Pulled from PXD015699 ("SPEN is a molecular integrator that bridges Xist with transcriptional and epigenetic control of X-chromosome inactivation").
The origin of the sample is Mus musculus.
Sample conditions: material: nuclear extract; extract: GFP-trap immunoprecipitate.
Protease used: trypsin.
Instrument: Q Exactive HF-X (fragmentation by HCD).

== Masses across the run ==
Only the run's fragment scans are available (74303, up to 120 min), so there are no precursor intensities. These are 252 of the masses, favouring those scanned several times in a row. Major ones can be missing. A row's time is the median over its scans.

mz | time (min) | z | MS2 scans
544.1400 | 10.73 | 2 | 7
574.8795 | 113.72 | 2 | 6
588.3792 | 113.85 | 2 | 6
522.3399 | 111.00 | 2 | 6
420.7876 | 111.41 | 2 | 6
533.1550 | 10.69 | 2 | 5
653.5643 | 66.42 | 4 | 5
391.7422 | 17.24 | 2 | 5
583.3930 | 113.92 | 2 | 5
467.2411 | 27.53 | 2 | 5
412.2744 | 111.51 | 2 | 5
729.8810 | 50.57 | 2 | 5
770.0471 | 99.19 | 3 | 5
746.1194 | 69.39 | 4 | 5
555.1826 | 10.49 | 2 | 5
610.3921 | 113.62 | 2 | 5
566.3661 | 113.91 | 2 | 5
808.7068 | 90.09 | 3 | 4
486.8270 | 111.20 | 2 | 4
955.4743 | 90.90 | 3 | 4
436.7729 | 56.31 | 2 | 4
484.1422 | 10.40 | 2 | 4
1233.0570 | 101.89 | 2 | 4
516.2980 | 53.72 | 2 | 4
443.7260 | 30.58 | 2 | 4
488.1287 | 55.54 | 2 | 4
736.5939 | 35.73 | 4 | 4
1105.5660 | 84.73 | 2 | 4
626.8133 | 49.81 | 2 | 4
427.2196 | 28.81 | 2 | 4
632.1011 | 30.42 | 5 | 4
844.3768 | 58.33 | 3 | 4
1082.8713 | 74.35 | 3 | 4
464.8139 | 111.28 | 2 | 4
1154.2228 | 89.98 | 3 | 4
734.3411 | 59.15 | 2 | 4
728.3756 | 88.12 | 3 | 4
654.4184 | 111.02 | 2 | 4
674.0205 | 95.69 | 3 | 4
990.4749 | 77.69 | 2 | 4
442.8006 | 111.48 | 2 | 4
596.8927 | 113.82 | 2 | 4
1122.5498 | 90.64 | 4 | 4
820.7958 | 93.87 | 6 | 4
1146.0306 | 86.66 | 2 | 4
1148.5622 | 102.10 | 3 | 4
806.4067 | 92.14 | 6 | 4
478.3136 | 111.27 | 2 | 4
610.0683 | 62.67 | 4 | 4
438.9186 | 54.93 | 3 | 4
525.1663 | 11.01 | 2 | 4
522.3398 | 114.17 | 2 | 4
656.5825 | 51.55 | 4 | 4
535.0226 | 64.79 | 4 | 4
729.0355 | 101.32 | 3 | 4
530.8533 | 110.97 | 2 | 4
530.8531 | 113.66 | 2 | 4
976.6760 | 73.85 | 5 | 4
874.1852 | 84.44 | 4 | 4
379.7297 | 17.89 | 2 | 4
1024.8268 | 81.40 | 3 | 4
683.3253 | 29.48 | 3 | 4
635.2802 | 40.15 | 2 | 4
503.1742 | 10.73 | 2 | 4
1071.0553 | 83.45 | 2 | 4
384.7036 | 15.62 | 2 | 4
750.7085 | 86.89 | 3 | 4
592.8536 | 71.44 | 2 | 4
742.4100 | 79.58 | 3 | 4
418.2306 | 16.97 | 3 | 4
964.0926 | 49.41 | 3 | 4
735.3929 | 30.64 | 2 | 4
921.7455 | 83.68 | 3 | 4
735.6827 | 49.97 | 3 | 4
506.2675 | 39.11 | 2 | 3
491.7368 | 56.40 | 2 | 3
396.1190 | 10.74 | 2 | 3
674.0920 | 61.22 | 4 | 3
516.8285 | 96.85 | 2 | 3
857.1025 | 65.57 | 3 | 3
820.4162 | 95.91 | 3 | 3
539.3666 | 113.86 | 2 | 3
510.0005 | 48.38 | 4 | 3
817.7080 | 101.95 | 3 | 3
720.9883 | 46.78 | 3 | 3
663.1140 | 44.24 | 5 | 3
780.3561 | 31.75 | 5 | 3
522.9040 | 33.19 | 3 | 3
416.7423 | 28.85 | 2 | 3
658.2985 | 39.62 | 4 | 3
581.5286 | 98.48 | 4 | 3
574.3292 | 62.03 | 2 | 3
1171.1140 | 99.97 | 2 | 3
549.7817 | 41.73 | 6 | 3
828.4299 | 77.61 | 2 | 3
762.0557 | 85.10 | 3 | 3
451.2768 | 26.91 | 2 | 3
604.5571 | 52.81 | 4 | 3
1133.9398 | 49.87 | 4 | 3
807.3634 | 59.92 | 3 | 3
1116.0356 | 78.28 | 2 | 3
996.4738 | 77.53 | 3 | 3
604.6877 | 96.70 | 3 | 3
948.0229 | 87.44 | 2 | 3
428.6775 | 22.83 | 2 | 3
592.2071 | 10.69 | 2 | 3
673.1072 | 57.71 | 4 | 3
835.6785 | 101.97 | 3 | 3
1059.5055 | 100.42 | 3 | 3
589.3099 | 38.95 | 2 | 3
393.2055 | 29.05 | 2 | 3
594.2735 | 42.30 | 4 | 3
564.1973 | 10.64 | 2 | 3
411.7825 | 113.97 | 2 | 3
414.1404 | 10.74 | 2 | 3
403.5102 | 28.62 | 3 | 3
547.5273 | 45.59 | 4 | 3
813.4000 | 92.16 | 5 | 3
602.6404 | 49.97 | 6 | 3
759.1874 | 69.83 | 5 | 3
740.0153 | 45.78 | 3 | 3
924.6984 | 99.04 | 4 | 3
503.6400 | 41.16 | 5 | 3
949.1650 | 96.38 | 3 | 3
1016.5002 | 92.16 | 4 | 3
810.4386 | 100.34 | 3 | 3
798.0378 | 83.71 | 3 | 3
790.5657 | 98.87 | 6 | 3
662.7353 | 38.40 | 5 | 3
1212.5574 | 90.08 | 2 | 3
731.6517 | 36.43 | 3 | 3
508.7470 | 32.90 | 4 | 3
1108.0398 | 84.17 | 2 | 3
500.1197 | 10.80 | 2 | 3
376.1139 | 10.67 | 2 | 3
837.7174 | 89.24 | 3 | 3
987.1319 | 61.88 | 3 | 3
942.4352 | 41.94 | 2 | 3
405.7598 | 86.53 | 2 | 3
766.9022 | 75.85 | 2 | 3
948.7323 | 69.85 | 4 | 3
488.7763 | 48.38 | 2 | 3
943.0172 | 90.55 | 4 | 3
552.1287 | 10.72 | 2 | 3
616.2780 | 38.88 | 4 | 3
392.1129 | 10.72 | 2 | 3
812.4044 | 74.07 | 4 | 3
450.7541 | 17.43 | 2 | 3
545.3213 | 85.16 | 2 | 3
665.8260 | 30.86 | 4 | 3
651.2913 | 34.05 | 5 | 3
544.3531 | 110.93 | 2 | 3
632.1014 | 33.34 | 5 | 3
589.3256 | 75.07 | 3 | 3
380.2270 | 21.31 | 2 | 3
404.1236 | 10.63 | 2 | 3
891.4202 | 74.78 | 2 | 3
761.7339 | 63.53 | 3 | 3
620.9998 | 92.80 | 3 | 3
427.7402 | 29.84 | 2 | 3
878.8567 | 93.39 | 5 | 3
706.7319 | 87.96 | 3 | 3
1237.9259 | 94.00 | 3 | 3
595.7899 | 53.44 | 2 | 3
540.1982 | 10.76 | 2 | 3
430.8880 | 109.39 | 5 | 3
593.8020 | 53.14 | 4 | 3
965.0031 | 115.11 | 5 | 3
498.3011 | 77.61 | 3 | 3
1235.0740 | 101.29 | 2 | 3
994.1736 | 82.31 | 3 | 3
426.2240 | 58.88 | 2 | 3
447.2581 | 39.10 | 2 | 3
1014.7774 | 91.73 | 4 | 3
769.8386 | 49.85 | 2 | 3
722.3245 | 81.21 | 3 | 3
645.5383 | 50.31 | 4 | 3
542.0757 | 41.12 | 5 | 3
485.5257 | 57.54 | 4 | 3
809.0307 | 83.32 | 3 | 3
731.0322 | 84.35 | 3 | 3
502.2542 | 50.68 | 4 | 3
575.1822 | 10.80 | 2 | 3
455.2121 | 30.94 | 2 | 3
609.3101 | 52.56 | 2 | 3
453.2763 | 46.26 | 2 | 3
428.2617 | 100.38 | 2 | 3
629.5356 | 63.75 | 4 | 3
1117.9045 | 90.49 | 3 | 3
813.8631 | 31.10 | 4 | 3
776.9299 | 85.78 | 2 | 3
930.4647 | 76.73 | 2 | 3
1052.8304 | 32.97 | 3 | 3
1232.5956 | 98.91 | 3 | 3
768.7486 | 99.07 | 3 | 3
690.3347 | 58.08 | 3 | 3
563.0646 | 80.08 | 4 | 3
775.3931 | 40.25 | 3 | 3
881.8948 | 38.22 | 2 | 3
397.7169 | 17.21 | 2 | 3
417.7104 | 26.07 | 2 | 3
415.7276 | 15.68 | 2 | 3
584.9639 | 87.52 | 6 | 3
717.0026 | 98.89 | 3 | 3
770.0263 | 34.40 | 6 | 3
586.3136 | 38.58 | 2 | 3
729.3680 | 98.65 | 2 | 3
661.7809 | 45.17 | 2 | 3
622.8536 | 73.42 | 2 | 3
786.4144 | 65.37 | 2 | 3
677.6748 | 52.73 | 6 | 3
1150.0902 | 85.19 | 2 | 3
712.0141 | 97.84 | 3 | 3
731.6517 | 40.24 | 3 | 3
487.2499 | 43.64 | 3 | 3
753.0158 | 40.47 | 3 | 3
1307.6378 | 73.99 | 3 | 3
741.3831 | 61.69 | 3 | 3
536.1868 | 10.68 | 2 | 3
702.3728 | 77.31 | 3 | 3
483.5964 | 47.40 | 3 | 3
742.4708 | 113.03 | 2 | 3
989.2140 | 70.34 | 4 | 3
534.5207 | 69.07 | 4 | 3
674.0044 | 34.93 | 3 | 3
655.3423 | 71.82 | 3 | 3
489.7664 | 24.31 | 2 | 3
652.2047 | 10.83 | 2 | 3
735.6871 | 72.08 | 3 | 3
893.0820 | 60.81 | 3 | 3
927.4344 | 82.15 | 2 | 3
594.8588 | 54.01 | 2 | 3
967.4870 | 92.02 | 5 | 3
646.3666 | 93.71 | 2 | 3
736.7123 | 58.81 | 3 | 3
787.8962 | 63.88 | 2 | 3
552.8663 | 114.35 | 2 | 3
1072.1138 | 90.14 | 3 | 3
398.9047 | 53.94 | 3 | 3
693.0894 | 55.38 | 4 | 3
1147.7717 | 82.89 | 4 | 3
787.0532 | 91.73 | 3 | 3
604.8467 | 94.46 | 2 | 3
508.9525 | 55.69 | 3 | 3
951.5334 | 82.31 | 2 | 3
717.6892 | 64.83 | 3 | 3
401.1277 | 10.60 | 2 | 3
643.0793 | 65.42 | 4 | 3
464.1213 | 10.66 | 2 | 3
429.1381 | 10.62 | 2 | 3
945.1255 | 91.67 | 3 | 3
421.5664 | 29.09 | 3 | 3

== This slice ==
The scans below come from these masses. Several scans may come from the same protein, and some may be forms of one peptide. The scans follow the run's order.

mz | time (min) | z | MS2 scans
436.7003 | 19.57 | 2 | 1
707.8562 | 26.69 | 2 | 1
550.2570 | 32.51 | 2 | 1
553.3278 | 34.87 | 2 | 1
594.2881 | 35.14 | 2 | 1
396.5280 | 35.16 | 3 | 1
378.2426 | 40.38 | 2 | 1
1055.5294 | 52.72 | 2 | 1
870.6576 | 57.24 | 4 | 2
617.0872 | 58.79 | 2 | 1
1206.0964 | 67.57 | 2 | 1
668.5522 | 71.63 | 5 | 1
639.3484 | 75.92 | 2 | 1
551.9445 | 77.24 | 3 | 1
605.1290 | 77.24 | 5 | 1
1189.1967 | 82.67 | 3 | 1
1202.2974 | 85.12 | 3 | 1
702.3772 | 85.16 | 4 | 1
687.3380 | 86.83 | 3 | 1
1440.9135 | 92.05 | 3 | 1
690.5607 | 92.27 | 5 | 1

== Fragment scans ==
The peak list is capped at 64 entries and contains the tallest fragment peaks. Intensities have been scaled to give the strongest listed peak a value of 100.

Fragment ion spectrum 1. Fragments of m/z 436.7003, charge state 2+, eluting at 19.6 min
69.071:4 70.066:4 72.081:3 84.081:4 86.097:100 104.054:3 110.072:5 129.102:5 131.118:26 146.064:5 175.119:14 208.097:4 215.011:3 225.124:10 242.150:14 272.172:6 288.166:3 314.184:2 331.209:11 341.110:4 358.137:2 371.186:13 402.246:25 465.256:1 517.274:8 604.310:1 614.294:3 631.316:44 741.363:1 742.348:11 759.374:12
Peptide call: not identified

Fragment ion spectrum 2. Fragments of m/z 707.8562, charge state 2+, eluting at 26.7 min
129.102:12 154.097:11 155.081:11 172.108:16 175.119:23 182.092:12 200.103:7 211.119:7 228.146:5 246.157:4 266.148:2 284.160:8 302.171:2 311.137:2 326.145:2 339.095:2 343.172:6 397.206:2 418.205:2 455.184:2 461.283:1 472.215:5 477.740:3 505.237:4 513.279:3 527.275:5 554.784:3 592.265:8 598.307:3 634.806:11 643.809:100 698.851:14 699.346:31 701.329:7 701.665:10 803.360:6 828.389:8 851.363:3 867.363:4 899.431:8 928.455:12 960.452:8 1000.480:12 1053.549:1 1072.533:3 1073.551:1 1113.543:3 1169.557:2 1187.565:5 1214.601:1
Peptide call: ARDEFSTFGTRK - 90%
Assignments: 461.283: y4, 1072.533: y9, 1187.565: y10, 228.146: b2, 343.172: b3, 472.215: b4, 634.806: b11^2+, 129.102: y1-H2O, 1169.557: y10-H2O, 211.119: b2-NH3, 326.145: b3-NH3, 455.184: b4-NH3, 698.851: p-H2O^2+, 699.346: p-NH3^2+

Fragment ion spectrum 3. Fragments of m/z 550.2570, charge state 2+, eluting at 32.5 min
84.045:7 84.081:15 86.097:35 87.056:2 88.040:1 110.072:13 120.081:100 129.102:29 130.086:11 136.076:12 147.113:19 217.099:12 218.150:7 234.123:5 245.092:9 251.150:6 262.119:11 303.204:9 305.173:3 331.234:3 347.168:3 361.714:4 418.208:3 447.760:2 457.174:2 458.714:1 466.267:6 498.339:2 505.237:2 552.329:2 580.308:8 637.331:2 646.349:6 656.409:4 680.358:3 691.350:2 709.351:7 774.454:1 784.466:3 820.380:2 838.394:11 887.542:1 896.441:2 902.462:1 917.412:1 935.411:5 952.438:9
Peptide call: FNEENYGVK - 99%
Assignments: 147.113: y1, 303.204: y3, 466.267: y4, 580.308: y5, 709.351: y6, 838.394: y7, 952.438: y8, 262.119: b2, 129.102: y1-H2O, 130.086: y1-NH3, 820.380: y7-H2O, 935.411: y8-NH3, 245.092: b2-NH3, 234.123: a2, 84.045: imm E-H2O, 84.081: imm K-NH3, 87.056: imm N, 120.081: imm F, 136.076: imm Y
Likely interfering peptide: LHKEELSEEGYLAK (3+), giving 218.150: y2, 251.150: b2, 331.234: y3, 637.331: b5, 680.358: y6, 896.441: y8

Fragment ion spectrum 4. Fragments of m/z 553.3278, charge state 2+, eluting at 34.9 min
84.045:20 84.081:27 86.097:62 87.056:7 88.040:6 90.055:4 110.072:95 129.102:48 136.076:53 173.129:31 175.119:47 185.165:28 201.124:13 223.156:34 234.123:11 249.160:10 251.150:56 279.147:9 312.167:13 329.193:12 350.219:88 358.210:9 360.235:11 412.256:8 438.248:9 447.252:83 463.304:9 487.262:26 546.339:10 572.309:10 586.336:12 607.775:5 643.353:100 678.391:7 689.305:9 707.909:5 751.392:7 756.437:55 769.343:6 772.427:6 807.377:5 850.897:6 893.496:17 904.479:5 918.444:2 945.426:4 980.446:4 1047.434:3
Peptide call: VIHLGVGTPGR - 99%
Assignments: 175.119: y1, 329.193: y3, 487.262: y5, 586.336: y6, 643.353: y7, 756.437: y8, 893.496: y9, 447.252: y9^2+, 350.219: b3, 463.304: b4, 312.167: y3-NH3, 438.248: y9-H2O^2+, 185.165: a2, 223.156: internal IH-CO, 251.150: internal IH, 86.097: imm L/I, 110.072: imm H

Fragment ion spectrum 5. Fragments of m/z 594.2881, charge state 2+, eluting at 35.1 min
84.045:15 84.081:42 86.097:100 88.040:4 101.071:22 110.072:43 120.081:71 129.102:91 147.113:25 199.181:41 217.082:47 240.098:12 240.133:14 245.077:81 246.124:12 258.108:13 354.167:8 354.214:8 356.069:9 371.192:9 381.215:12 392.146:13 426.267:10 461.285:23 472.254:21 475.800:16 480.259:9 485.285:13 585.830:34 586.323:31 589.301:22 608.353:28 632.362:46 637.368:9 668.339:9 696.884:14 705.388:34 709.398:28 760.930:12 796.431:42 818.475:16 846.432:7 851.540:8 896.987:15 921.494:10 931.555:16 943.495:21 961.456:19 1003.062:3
Peptide call: DEFSTFGTRK - 99%
Assignments: 147.113: y1, 461.285: y4, 608.353: y5, 709.398: y6, 796.431: y7, 943.495: y8, 472.254: y8^2+, 245.077: b2, 392.146: b3, 129.102: y1-H2O, 88.040: a1, 217.082: a2, 84.045: imm E-H2O, 84.081: imm K-NH3, 120.081: imm F
Likely interfering peptide: QELIDSISRK (2+), giving 258.108: b2, 371.192: b3, 705.388: y6, 818.475: y7, 931.555: y8

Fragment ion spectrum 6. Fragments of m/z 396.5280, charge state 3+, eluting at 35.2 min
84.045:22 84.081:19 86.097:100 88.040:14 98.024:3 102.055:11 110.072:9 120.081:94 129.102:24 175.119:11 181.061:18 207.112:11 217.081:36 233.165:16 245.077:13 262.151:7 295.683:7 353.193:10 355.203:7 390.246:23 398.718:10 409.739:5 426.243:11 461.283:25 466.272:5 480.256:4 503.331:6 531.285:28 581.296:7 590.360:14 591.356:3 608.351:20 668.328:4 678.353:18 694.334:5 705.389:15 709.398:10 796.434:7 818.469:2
Same neutral mass as scan 5, in a different charge state and at about the same time. Shared peaks include scan 5's b2, y4, y5, y6 and y7.
Peptide call: DEFSTFGTRK - 99%
Assignments: 461.283: y4, 608.351: y5, 709.398: y6, 355.203: y6^2+, 796.434: y7, 398.718: y7^2+, 245.077: b2, 129.102: y1-H2O, 88.040: a1, 217.081: a2, 84.045: imm E-H2O, 84.081: imm K-NH3, 102.055: imm E, 120.081: imm F
Likely interfering peptide: QELIDSISRK (3+), giving 390.246: y3, 503.331: y4, 590.360: y5, 705.389: y6, 818.469: y7

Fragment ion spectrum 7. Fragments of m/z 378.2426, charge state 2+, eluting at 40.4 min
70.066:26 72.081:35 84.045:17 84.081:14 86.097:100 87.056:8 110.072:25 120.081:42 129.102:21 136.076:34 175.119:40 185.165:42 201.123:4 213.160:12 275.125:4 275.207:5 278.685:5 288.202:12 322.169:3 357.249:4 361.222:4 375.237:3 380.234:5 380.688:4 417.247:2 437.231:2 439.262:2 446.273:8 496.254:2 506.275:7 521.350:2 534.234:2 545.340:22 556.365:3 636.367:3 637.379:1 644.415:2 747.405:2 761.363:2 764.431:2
Peptide call: LVPAVTR - 35%; or another sequence or form - 65%
Assignments: 175.119: y1, 375.237: y3, 446.273: y4, 213.160: b2, 185.165: a2, 201.123: internal VT, 70.066: imm P, 72.081: imm V, 86.097: imm L/I

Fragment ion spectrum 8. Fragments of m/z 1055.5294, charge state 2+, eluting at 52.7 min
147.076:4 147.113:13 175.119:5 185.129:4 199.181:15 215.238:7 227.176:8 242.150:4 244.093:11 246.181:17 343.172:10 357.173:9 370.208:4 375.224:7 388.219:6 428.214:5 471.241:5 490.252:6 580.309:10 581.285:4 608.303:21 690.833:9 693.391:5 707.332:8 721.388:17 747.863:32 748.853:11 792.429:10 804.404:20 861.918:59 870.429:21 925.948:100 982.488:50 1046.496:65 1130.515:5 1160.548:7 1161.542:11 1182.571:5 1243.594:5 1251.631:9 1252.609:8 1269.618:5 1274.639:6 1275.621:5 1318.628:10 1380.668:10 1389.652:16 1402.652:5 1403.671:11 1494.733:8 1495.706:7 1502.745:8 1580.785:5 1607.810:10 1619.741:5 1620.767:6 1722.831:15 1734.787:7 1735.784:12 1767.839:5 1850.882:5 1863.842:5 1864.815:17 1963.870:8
Peptide call: IIEDHLASRSEENIDQLAG - 99%
Assignments: 147.076: y2, 388.219: y4, 1318.628: y12, 1389.652: y13, 1502.745: y14, 227.176: b2, 471.241: b4, 608.303: b5, 721.388: b6, 792.429: b7, 1251.631: b11, 1380.668: b12, 747.863: b13^2+, 1607.810: b14, 804.404: b14^2+, 1722.831: b15, 861.918: b15^2+, 1850.882: b16, 925.948: b16^2+, 982.488: b17^2+, 242.150: y3-H2O, 370.208: y4-H2O, 199.181: a2, 580.309: a5, 693.391: a6, 185.129: internal LA, 244.093: internal EN, 428.214: internal DQLA

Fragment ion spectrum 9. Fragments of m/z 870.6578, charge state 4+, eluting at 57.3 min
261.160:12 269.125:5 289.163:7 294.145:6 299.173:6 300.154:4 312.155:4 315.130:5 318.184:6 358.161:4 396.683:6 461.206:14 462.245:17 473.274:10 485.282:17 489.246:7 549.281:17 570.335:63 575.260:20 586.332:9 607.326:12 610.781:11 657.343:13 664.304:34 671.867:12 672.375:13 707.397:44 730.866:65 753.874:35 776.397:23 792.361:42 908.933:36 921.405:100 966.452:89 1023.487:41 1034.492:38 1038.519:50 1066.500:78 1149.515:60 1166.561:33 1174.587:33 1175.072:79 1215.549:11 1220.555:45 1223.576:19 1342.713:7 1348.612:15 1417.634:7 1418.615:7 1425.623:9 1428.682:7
Peptide call: RGTFSDQELDAQSLDDEDDSLQHAVHPALNR - 99%
Assignments: 289.163: y2, 473.274: y4, 570.335: y5, 707.397: y6, 1342.713: y12, 671.867: y12^2+, 908.933: y16^2+, 966.452: y17^2+, 1066.500: y19^2+, 1223.576: y22^2+, 462.245: b4, 549.281: b5, 664.304: b6, 792.361: b7, 396.683: b7^2+, 921.405: b8, 461.206: b8^2+, 1034.492: b9, 1149.515: b10, 575.260: b10^2+, 1220.555: b11, 610.781: b11^2+, 1348.612: b12, 1417.634: b13-H2O, 1418.615: b13-NH3, 299.173: internal ALN, 300.154: internal LDA, 315.130: internal DAQ, 358.161: internal ELD, 672.375: y12^2+ M+1

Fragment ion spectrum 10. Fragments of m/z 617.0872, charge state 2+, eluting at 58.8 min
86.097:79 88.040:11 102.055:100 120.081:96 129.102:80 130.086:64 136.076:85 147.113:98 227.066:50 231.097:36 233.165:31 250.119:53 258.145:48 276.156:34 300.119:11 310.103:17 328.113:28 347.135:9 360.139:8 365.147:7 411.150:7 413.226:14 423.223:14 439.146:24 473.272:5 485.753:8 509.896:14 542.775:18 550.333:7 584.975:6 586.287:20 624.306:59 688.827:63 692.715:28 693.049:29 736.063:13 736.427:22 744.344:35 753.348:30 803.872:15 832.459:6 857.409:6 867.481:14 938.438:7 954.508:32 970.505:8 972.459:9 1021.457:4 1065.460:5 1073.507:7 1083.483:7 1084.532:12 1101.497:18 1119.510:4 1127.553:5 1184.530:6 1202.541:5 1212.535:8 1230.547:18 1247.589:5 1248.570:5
Peptide call: unidentified

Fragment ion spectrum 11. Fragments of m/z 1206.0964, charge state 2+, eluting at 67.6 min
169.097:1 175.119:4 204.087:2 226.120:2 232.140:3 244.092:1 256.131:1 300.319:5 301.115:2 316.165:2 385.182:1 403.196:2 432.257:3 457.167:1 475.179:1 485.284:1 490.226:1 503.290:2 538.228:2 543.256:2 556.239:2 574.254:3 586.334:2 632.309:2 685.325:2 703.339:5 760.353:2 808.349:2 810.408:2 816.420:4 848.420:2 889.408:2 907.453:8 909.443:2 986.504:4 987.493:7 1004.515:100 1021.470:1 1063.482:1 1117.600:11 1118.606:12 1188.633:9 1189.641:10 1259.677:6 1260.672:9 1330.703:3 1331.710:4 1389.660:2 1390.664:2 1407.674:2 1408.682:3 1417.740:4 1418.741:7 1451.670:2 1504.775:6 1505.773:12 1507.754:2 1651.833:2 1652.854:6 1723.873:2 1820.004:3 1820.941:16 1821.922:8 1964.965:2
Peptide call: VSSSSGSPAFSSAAALPPGSYASLGR - 99%
Assignments: 175.119: y1, 232.140: y2, 432.257: y4, 503.290: y5, 810.408: y8, 907.453: y9, 1004.515: y10, 1117.600: y11, 1188.633: y12, 1259.677: y13, 1330.703: y14, 1417.740: y15, 1504.775: y16, 1651.833: y17, 760.353: b9, 1407.674: b16, 485.284: y5-H2O, 986.504: y10-H2O, 987.493: y10-NH3, 169.097: b2-H2O, 256.131: b3-H2O, 889.408: b10-H2O, 1063.482: b12-H2O, 1389.660: b16-H2O, 316.165: internal PAF, 403.196: internal SPAF, 490.226: internal PAFSS, 1118.606: y11 M+1, 1189.641: y12 M+1, 1260.672: y13 M+1, 1331.710: y14 M+1, 1390.664: b16-H2O M+1, 1408.682: b16 M+1

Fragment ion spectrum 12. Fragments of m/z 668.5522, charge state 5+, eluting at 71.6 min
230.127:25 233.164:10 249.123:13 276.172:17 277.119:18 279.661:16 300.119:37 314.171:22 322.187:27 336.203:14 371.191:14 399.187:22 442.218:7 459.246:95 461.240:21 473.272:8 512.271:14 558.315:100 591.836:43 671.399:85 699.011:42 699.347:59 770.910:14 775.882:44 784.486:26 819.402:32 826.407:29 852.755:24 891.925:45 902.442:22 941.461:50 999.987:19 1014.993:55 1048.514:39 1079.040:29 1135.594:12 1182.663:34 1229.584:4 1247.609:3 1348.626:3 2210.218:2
Peptide call: ASEPAGGPRREDIVDTMVFKPSDVLLVHFR - 90%
Assignments: 322.187: y2, 459.246: y3, 230.127: y3^2+, 558.315: y4, 279.661: y4^2+, 671.399: y5, 336.203: y5^2+, 784.486: y6, 1182.663: y10, 591.836: y10^2+, 775.882: b15^2+, 826.407: b16^2+, 891.925: b17^2+, 941.461: b18^2+, 1014.993: b19^2+, 1079.040: b20^2+, 819.402: b23^3+, 442.218: y3-NH3, 276.172: internal FK, 300.119: internal PSD, 399.187: internal PSDV, 512.271: internal PSDVL

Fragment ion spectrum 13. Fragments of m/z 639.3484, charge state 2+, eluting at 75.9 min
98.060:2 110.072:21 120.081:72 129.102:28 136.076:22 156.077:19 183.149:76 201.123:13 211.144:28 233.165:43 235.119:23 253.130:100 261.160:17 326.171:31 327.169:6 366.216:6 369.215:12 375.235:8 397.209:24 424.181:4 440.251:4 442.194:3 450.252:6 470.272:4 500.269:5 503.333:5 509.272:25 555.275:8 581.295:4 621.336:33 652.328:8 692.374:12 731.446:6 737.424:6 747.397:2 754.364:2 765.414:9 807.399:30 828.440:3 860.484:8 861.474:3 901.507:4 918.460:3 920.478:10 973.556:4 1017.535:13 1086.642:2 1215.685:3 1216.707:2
Peptide call: LFPIDAPSALPH - 99%
Assignments: 156.077: y1, 253.130: y2, 366.216: y3, 621.336: y6, 692.374: y7, 807.399: y8, 920.478: y9, 1017.535: y10, 509.272: y10^2+, 261.160: b2, 235.119: y2-H2O, 500.269: y10-H2O^2+, 233.165: a2, 183.149: internal PI-CO, 211.144: internal PI, 326.171: internal PID, 327.169: internal APSA, 369.215: internal PSAL, 397.209: internal PIDA, 581.295: internal PIDAPS, 110.072: imm H, 120.081: imm F
Likely interfering peptide: ISQLEKELIEDLKSLR (3+), giving 201.123: b2, 375.235: y3, 503.333: y4, 731.446: y6, 828.440: b7, 860.484: y7

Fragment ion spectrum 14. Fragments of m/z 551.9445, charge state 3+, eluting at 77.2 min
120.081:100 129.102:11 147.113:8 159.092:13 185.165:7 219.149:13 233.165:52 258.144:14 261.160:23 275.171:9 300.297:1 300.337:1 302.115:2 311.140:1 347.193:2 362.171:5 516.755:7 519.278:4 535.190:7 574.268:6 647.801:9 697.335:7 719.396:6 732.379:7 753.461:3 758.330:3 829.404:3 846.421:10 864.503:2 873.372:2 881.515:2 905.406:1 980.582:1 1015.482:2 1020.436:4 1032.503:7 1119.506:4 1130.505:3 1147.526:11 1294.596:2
Peptide call: FLVFDWNWRDQK - 99%
Assignments: 147.113: y1, 275.171: y2, 732.379: y5, 846.421: y6, 1032.503: y7, 516.755: y7^2+, 1147.526: y8, 574.268: y8^2+, 1294.596: y9, 647.801: y9^2+, 697.335: y10^2+, 261.160: b2, 129.102: y1-H2O, 258.144: y2-NH3, 1015.482: y7-NH3, 1130.505: y8-NH3, 233.165: a2, 302.115: internal DW, 362.171: internal VFD, 120.081: imm F, 159.092: imm W

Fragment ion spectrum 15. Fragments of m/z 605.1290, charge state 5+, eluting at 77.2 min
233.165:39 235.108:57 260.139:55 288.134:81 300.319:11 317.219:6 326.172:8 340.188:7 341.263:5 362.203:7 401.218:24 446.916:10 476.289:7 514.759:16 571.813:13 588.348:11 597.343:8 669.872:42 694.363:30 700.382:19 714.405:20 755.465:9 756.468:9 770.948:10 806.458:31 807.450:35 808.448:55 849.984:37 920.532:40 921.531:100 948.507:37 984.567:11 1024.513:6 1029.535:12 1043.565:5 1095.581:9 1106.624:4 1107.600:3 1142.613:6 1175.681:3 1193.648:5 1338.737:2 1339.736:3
Peptide call: DFPLESIKLPEVSVEPVLTVHSENKSK - 60%; or another sequence or form - 40%
Assignments: 1029.535: y9, 1142.613: y10, 571.813: y10^2+, 1338.737: y12, 669.872: y12^2+, 446.916: y12^3+, 807.450: y22^3+, 235.108: a2, 326.172: internal PEV, 340.188: internal PLE, 1339.736: y12 M+1

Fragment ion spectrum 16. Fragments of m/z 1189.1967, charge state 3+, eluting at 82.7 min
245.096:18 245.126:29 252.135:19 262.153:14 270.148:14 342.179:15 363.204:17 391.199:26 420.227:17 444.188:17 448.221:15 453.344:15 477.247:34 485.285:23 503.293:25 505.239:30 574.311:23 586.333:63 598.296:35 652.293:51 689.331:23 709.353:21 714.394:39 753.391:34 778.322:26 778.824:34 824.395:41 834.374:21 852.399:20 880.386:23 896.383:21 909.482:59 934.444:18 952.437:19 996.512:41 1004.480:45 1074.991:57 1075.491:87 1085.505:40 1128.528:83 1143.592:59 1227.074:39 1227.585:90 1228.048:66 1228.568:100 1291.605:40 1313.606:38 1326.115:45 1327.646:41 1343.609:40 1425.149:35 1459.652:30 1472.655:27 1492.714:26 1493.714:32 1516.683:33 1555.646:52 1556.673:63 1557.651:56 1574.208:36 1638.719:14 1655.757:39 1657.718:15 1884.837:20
Peptide call: not identified

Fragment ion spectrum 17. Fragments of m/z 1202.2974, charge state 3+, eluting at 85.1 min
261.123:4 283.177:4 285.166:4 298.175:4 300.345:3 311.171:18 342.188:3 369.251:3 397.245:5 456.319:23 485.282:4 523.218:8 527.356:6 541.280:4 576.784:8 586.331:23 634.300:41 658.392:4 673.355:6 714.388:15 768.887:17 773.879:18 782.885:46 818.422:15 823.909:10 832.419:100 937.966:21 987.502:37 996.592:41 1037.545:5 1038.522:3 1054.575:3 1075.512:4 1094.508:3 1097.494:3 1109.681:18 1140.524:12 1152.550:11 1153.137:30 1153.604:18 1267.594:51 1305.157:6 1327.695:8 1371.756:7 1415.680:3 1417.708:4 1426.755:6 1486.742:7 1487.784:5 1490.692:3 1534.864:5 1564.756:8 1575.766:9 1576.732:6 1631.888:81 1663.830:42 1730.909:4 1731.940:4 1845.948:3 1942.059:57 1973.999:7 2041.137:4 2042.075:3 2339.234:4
Peptide call: RQGPPHINHDDPSLVPNVPYFDLPAGLMAPLVK - 99%
Assignments: 456.319: y4, 527.356: y5, 658.392: y6, 996.592: y10, 1109.681: y11, 1371.756: y13, 1631.888: y15, 1942.059: y18, 2041.137: y19, 285.166: b2, 342.188: b3, 673.355: b6, 1037.545: b9, 1152.550: b10, 576.784: b10^2+, 1267.594: b11, 634.300: b11^2+, 1564.756: b14, 782.885: b14^2+, 1663.830: b15, 832.419: b15^2+, 937.966: b17^2+, 1973.999: b18, 987.502: b18^2+, 1305.157: b23^2+, 1417.708: b26^2+, 773.879: b14-H2O^2+, 823.909: b15-NH3^2+, 261.123: internal PY, 298.175: internal PSL, 311.171: internal VPN, 397.245: internal PSLV, 523.218: internal PYFD, 541.280: internal PAGLMA

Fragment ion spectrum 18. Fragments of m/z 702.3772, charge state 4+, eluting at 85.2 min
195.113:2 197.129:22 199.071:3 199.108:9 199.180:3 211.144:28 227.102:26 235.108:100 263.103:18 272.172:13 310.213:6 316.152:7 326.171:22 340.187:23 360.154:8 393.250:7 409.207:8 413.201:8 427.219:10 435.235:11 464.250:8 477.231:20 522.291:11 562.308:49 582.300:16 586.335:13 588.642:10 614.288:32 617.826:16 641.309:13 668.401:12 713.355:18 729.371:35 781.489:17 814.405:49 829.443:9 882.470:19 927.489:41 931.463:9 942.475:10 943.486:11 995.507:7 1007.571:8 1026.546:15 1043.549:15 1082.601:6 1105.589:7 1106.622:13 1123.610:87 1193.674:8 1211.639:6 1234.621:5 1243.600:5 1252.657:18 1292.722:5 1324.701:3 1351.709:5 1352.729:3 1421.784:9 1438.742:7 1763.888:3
Peptide call: DFPLESIKLPEVSVEPVLTVHSENK - 99%
Assignments: 477.231: y4, 614.288: y5, 713.355: y6, 814.405: y7, 927.489: y8, 464.250: y8^2+, 1026.546: y9, 1123.610: y10, 562.308: y10^2+, 1252.657: y11, 1351.709: y12, 1438.742: y13, 882.470: y16^2+, 588.642: y16^3+, 263.103: b2, 360.154: b3, 522.291: b9^2+, 1105.589: y10-H2O, 617.826: y11-H2O^2+, 235.108: a2, 197.129: internal PV, 199.108: internal PE-CO, 211.144: internal PL, 227.102: internal PE, 310.213: internal PVL, 316.152: internal EVS, 326.171: internal PEV, 340.187: internal PLE, 413.201: internal PEVS, 427.219: internal PLES, 641.309: internal PEVSVE, 668.401: internal PLESIK

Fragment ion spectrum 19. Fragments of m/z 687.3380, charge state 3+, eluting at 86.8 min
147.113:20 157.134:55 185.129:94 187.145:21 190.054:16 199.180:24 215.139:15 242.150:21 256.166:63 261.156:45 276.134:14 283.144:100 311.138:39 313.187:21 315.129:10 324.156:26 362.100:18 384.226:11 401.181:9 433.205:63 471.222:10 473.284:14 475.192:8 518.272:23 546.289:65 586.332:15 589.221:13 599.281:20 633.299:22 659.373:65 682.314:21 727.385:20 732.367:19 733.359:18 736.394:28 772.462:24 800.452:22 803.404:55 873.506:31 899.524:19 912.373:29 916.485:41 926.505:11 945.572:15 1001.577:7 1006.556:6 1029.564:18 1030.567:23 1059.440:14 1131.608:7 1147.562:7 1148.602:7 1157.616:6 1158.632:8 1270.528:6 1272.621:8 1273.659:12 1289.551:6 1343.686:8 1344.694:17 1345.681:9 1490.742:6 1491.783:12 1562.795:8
Peptide call: FYYDPPEFQTIIIGDNK - 99%
Assignments: 147.113: y1, 261.156: y2, 433.205: y4, 546.289: y5, 659.373: y6, 772.462: y7, 873.506: y8, 736.394: y13^2+, 311.138: b2, 912.373: b7, 1059.440: b8, 1131.608: y10-NH3, 727.385: y13-H2O^2+, 283.144: a2, 324.156: internal PPE, 471.222: internal PPEF, 599.281: internal PPEFQ
Likely interfering peptide: IAALQAFADQLIAVDHYAK (3+), giving 185.129: b2, 256.166: b3, 518.272: y4, 633.299: y5, 732.367: y6, 803.404: y7, 916.485: y8

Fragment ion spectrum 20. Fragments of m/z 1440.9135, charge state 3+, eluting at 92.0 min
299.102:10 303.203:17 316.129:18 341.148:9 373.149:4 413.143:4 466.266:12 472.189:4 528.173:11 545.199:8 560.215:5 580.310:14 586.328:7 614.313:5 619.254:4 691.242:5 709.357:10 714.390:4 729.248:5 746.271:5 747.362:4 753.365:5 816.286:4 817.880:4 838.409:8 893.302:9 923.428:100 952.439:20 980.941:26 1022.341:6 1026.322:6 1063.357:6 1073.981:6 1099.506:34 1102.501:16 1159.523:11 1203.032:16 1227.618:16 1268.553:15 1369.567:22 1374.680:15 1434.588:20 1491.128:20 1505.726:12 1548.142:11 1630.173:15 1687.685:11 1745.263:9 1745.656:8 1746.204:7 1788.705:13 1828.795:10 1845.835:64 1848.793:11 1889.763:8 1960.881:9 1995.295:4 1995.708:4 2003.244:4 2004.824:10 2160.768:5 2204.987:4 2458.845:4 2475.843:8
Compared with scan 3, this peptide measures about 3221.22 Da heavier. Recurring here: scan 3's y3, y4, y5, y6, y7 and y8.
Peptide call: WEGGDSNSDDYDLESDMSNGWDPNEMFKFNEENYGVK - 99%
Assignments: 303.203: y3, 466.266: y4, 580.310: y5, 709.357: y6, 838.409: y7, 952.439: y8, 1099.506: y9, 1227.618: y10, 614.313: y10^2+, 1374.680: y11, 1505.726: y12, 753.365: y12^2+, 817.880: y13^2+, 1845.835: y15, 923.428: y15^2+, 1960.881: y16, 980.941: y16^2+, 1073.981: y17^2+, 1102.501: y18^2+, 1159.523: y19^2+, 1203.032: y20^2+, 1268.553: y21^2+, 1369.567: y23^2+, 1548.142: y26^2+, 316.129: b2, 373.149: b3, 545.199: b5, 746.271: b7, 1063.357: b10, 2475.843: b22, 1828.795: y15-NH3, 729.248: b7-NH3, 816.286: b8-NH3, 2458.845: b22-NH3, 341.148: internal PNE, 472.189: internal PNEM, 619.254: internal PNEMF

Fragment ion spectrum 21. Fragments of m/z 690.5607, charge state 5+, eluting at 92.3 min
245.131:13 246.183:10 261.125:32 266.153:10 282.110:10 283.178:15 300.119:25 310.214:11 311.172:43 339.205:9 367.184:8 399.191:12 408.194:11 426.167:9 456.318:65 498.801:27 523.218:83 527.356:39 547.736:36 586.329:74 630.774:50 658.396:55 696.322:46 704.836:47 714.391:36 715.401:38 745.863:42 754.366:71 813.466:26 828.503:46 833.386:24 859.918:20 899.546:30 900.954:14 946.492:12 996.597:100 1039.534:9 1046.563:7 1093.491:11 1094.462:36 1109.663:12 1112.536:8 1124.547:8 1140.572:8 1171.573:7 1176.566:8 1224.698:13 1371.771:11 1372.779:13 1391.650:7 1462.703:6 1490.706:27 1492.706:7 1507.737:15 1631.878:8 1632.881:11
Compared with scan 17, the neutral mass is about 156.10 Da lighter. Recurring here: that scan's y4, y5, y6, y10, y11, y13 and y15. Moved by the same mass, divided by the ion's charge: scan 17's b14^2+ to 704.836 (b13^2+ here), b15 to 1507.737 (b14 here), b15^2+ to 754.366 (b14^2+ here), b17^2+ to 859.918 (b16^2+ here).
Peptide call: QGPPHINHDDPSLVPNVPYFDLPAGLMAPLVK - 90%
Assignments: 246.183: y2, 456.318: y4, 527.356: y5, 658.396: y6, 828.503: y8, 899.546: y9, 996.597: y10, 498.801: y10^2+, 1109.663: y11, 1224.698: y12, 1371.771: y13, 1631.878: y15, 704.836: b13^2+, 1507.737: b14, 754.366: b14^2+, 859.918: b16^2+, 1093.491: b10-H2O, 1094.462: b10-NH3, 547.736: b10-NH3^2+, 1391.650: b13-NH3, 696.322: b13-NH3^2+, 1490.706: b14-NH3, 745.863: b14-NH3^2+, 245.131: internal LM, 261.125: internal PY, 282.110: internal DPS-H2O, 300.119: internal DPS, 310.214: internal LVP, 311.172: internal VPN, 339.205: internal LPAG, 408.194: internal PYF, 426.167: internal YFD, 523.218: internal PYFD, 1372.779: y13 M+1, 1632.881: y15 M+1

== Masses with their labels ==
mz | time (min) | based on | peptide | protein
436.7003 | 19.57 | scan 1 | unassigned | -
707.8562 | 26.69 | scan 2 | ARDEFSTFGTRK | Cherp
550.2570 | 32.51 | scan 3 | FNEENYGVK | Atxn2l
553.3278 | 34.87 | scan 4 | VIHLGVGTPGR | Cmss1
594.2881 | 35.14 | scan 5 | DEFSTFGTRK | Cherp
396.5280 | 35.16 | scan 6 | DEFSTFGTRK | Cherp
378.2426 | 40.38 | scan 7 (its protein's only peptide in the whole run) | LVPAVTR (only a guess) | Erbin, if the peptide is right (rests on one peptide)
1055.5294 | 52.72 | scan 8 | IIEDHLASRSEENIDQLAG | Hpf1
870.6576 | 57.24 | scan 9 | RGTFSDQELDAQSLDDEDDSLQHAVHPALNR | Slain2
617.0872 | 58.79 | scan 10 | unassigned | -
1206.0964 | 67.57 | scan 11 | VSSSSGSPAFSSAAALPPGSYASLGR | Clasp1
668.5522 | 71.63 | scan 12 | ASEPAGGPRREDIVDTMVFKPSDVLLVHFR | Atxn2l
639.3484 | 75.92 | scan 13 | LFPIDAPSALPH | Gtpbp6
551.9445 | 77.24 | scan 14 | FLVFDWNWRDQK | Cmss1
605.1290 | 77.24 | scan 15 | DFPLESIKLPEVSVEPVLTVHSENKSK (uncertain) | Pnn, if the peptide is right
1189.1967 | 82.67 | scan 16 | unassigned | -
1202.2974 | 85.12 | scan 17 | RQGPPHINHDDPSLVPNVPYFDLPAGLMAPLVK | Cherp
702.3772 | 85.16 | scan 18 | DFPLESIKLPEVSVEPVLTVHSENK | Pnn
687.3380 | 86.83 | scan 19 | FYYDPPEFQTIIIGDNK | Hpf1
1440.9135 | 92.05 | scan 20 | WEGGDSNSDDYDLESDMSNGWDPNEMFKFNEENYGVK | Atxn2l
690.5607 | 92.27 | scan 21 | QGPPHINHDDPSLVPNVPYFDLPAGLMAPLVK | Cherp

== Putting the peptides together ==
- Scans 2, 5, 6, 17 and 21: 4 peptides of Calcium homeostasis endoplasmic reticulum protein (Cherp, Q8CGZ0). These scans cover residues 637-669 and 920-931 of its 936 residues.
- Scans 3, 12 and 20: 3 peptides of Ataxin-2-like protein (Atxn2l, Q7TQH0). These scans cover residues 165-194 and 229-265 of its 1049 residues.
- Scans 4 and 14: 2 peptides of Protein CMSS1 (Cmss1, Q9CZT6). These scans cover residues 202-212 and 229-240 of its 276 residues.
- Scans 8 and 19: 2 peptides of Histone PARylation factor 1 (Hpf1, Q8CFE2). These scans cover residues 108-124 and 328-346 of its 346 residues.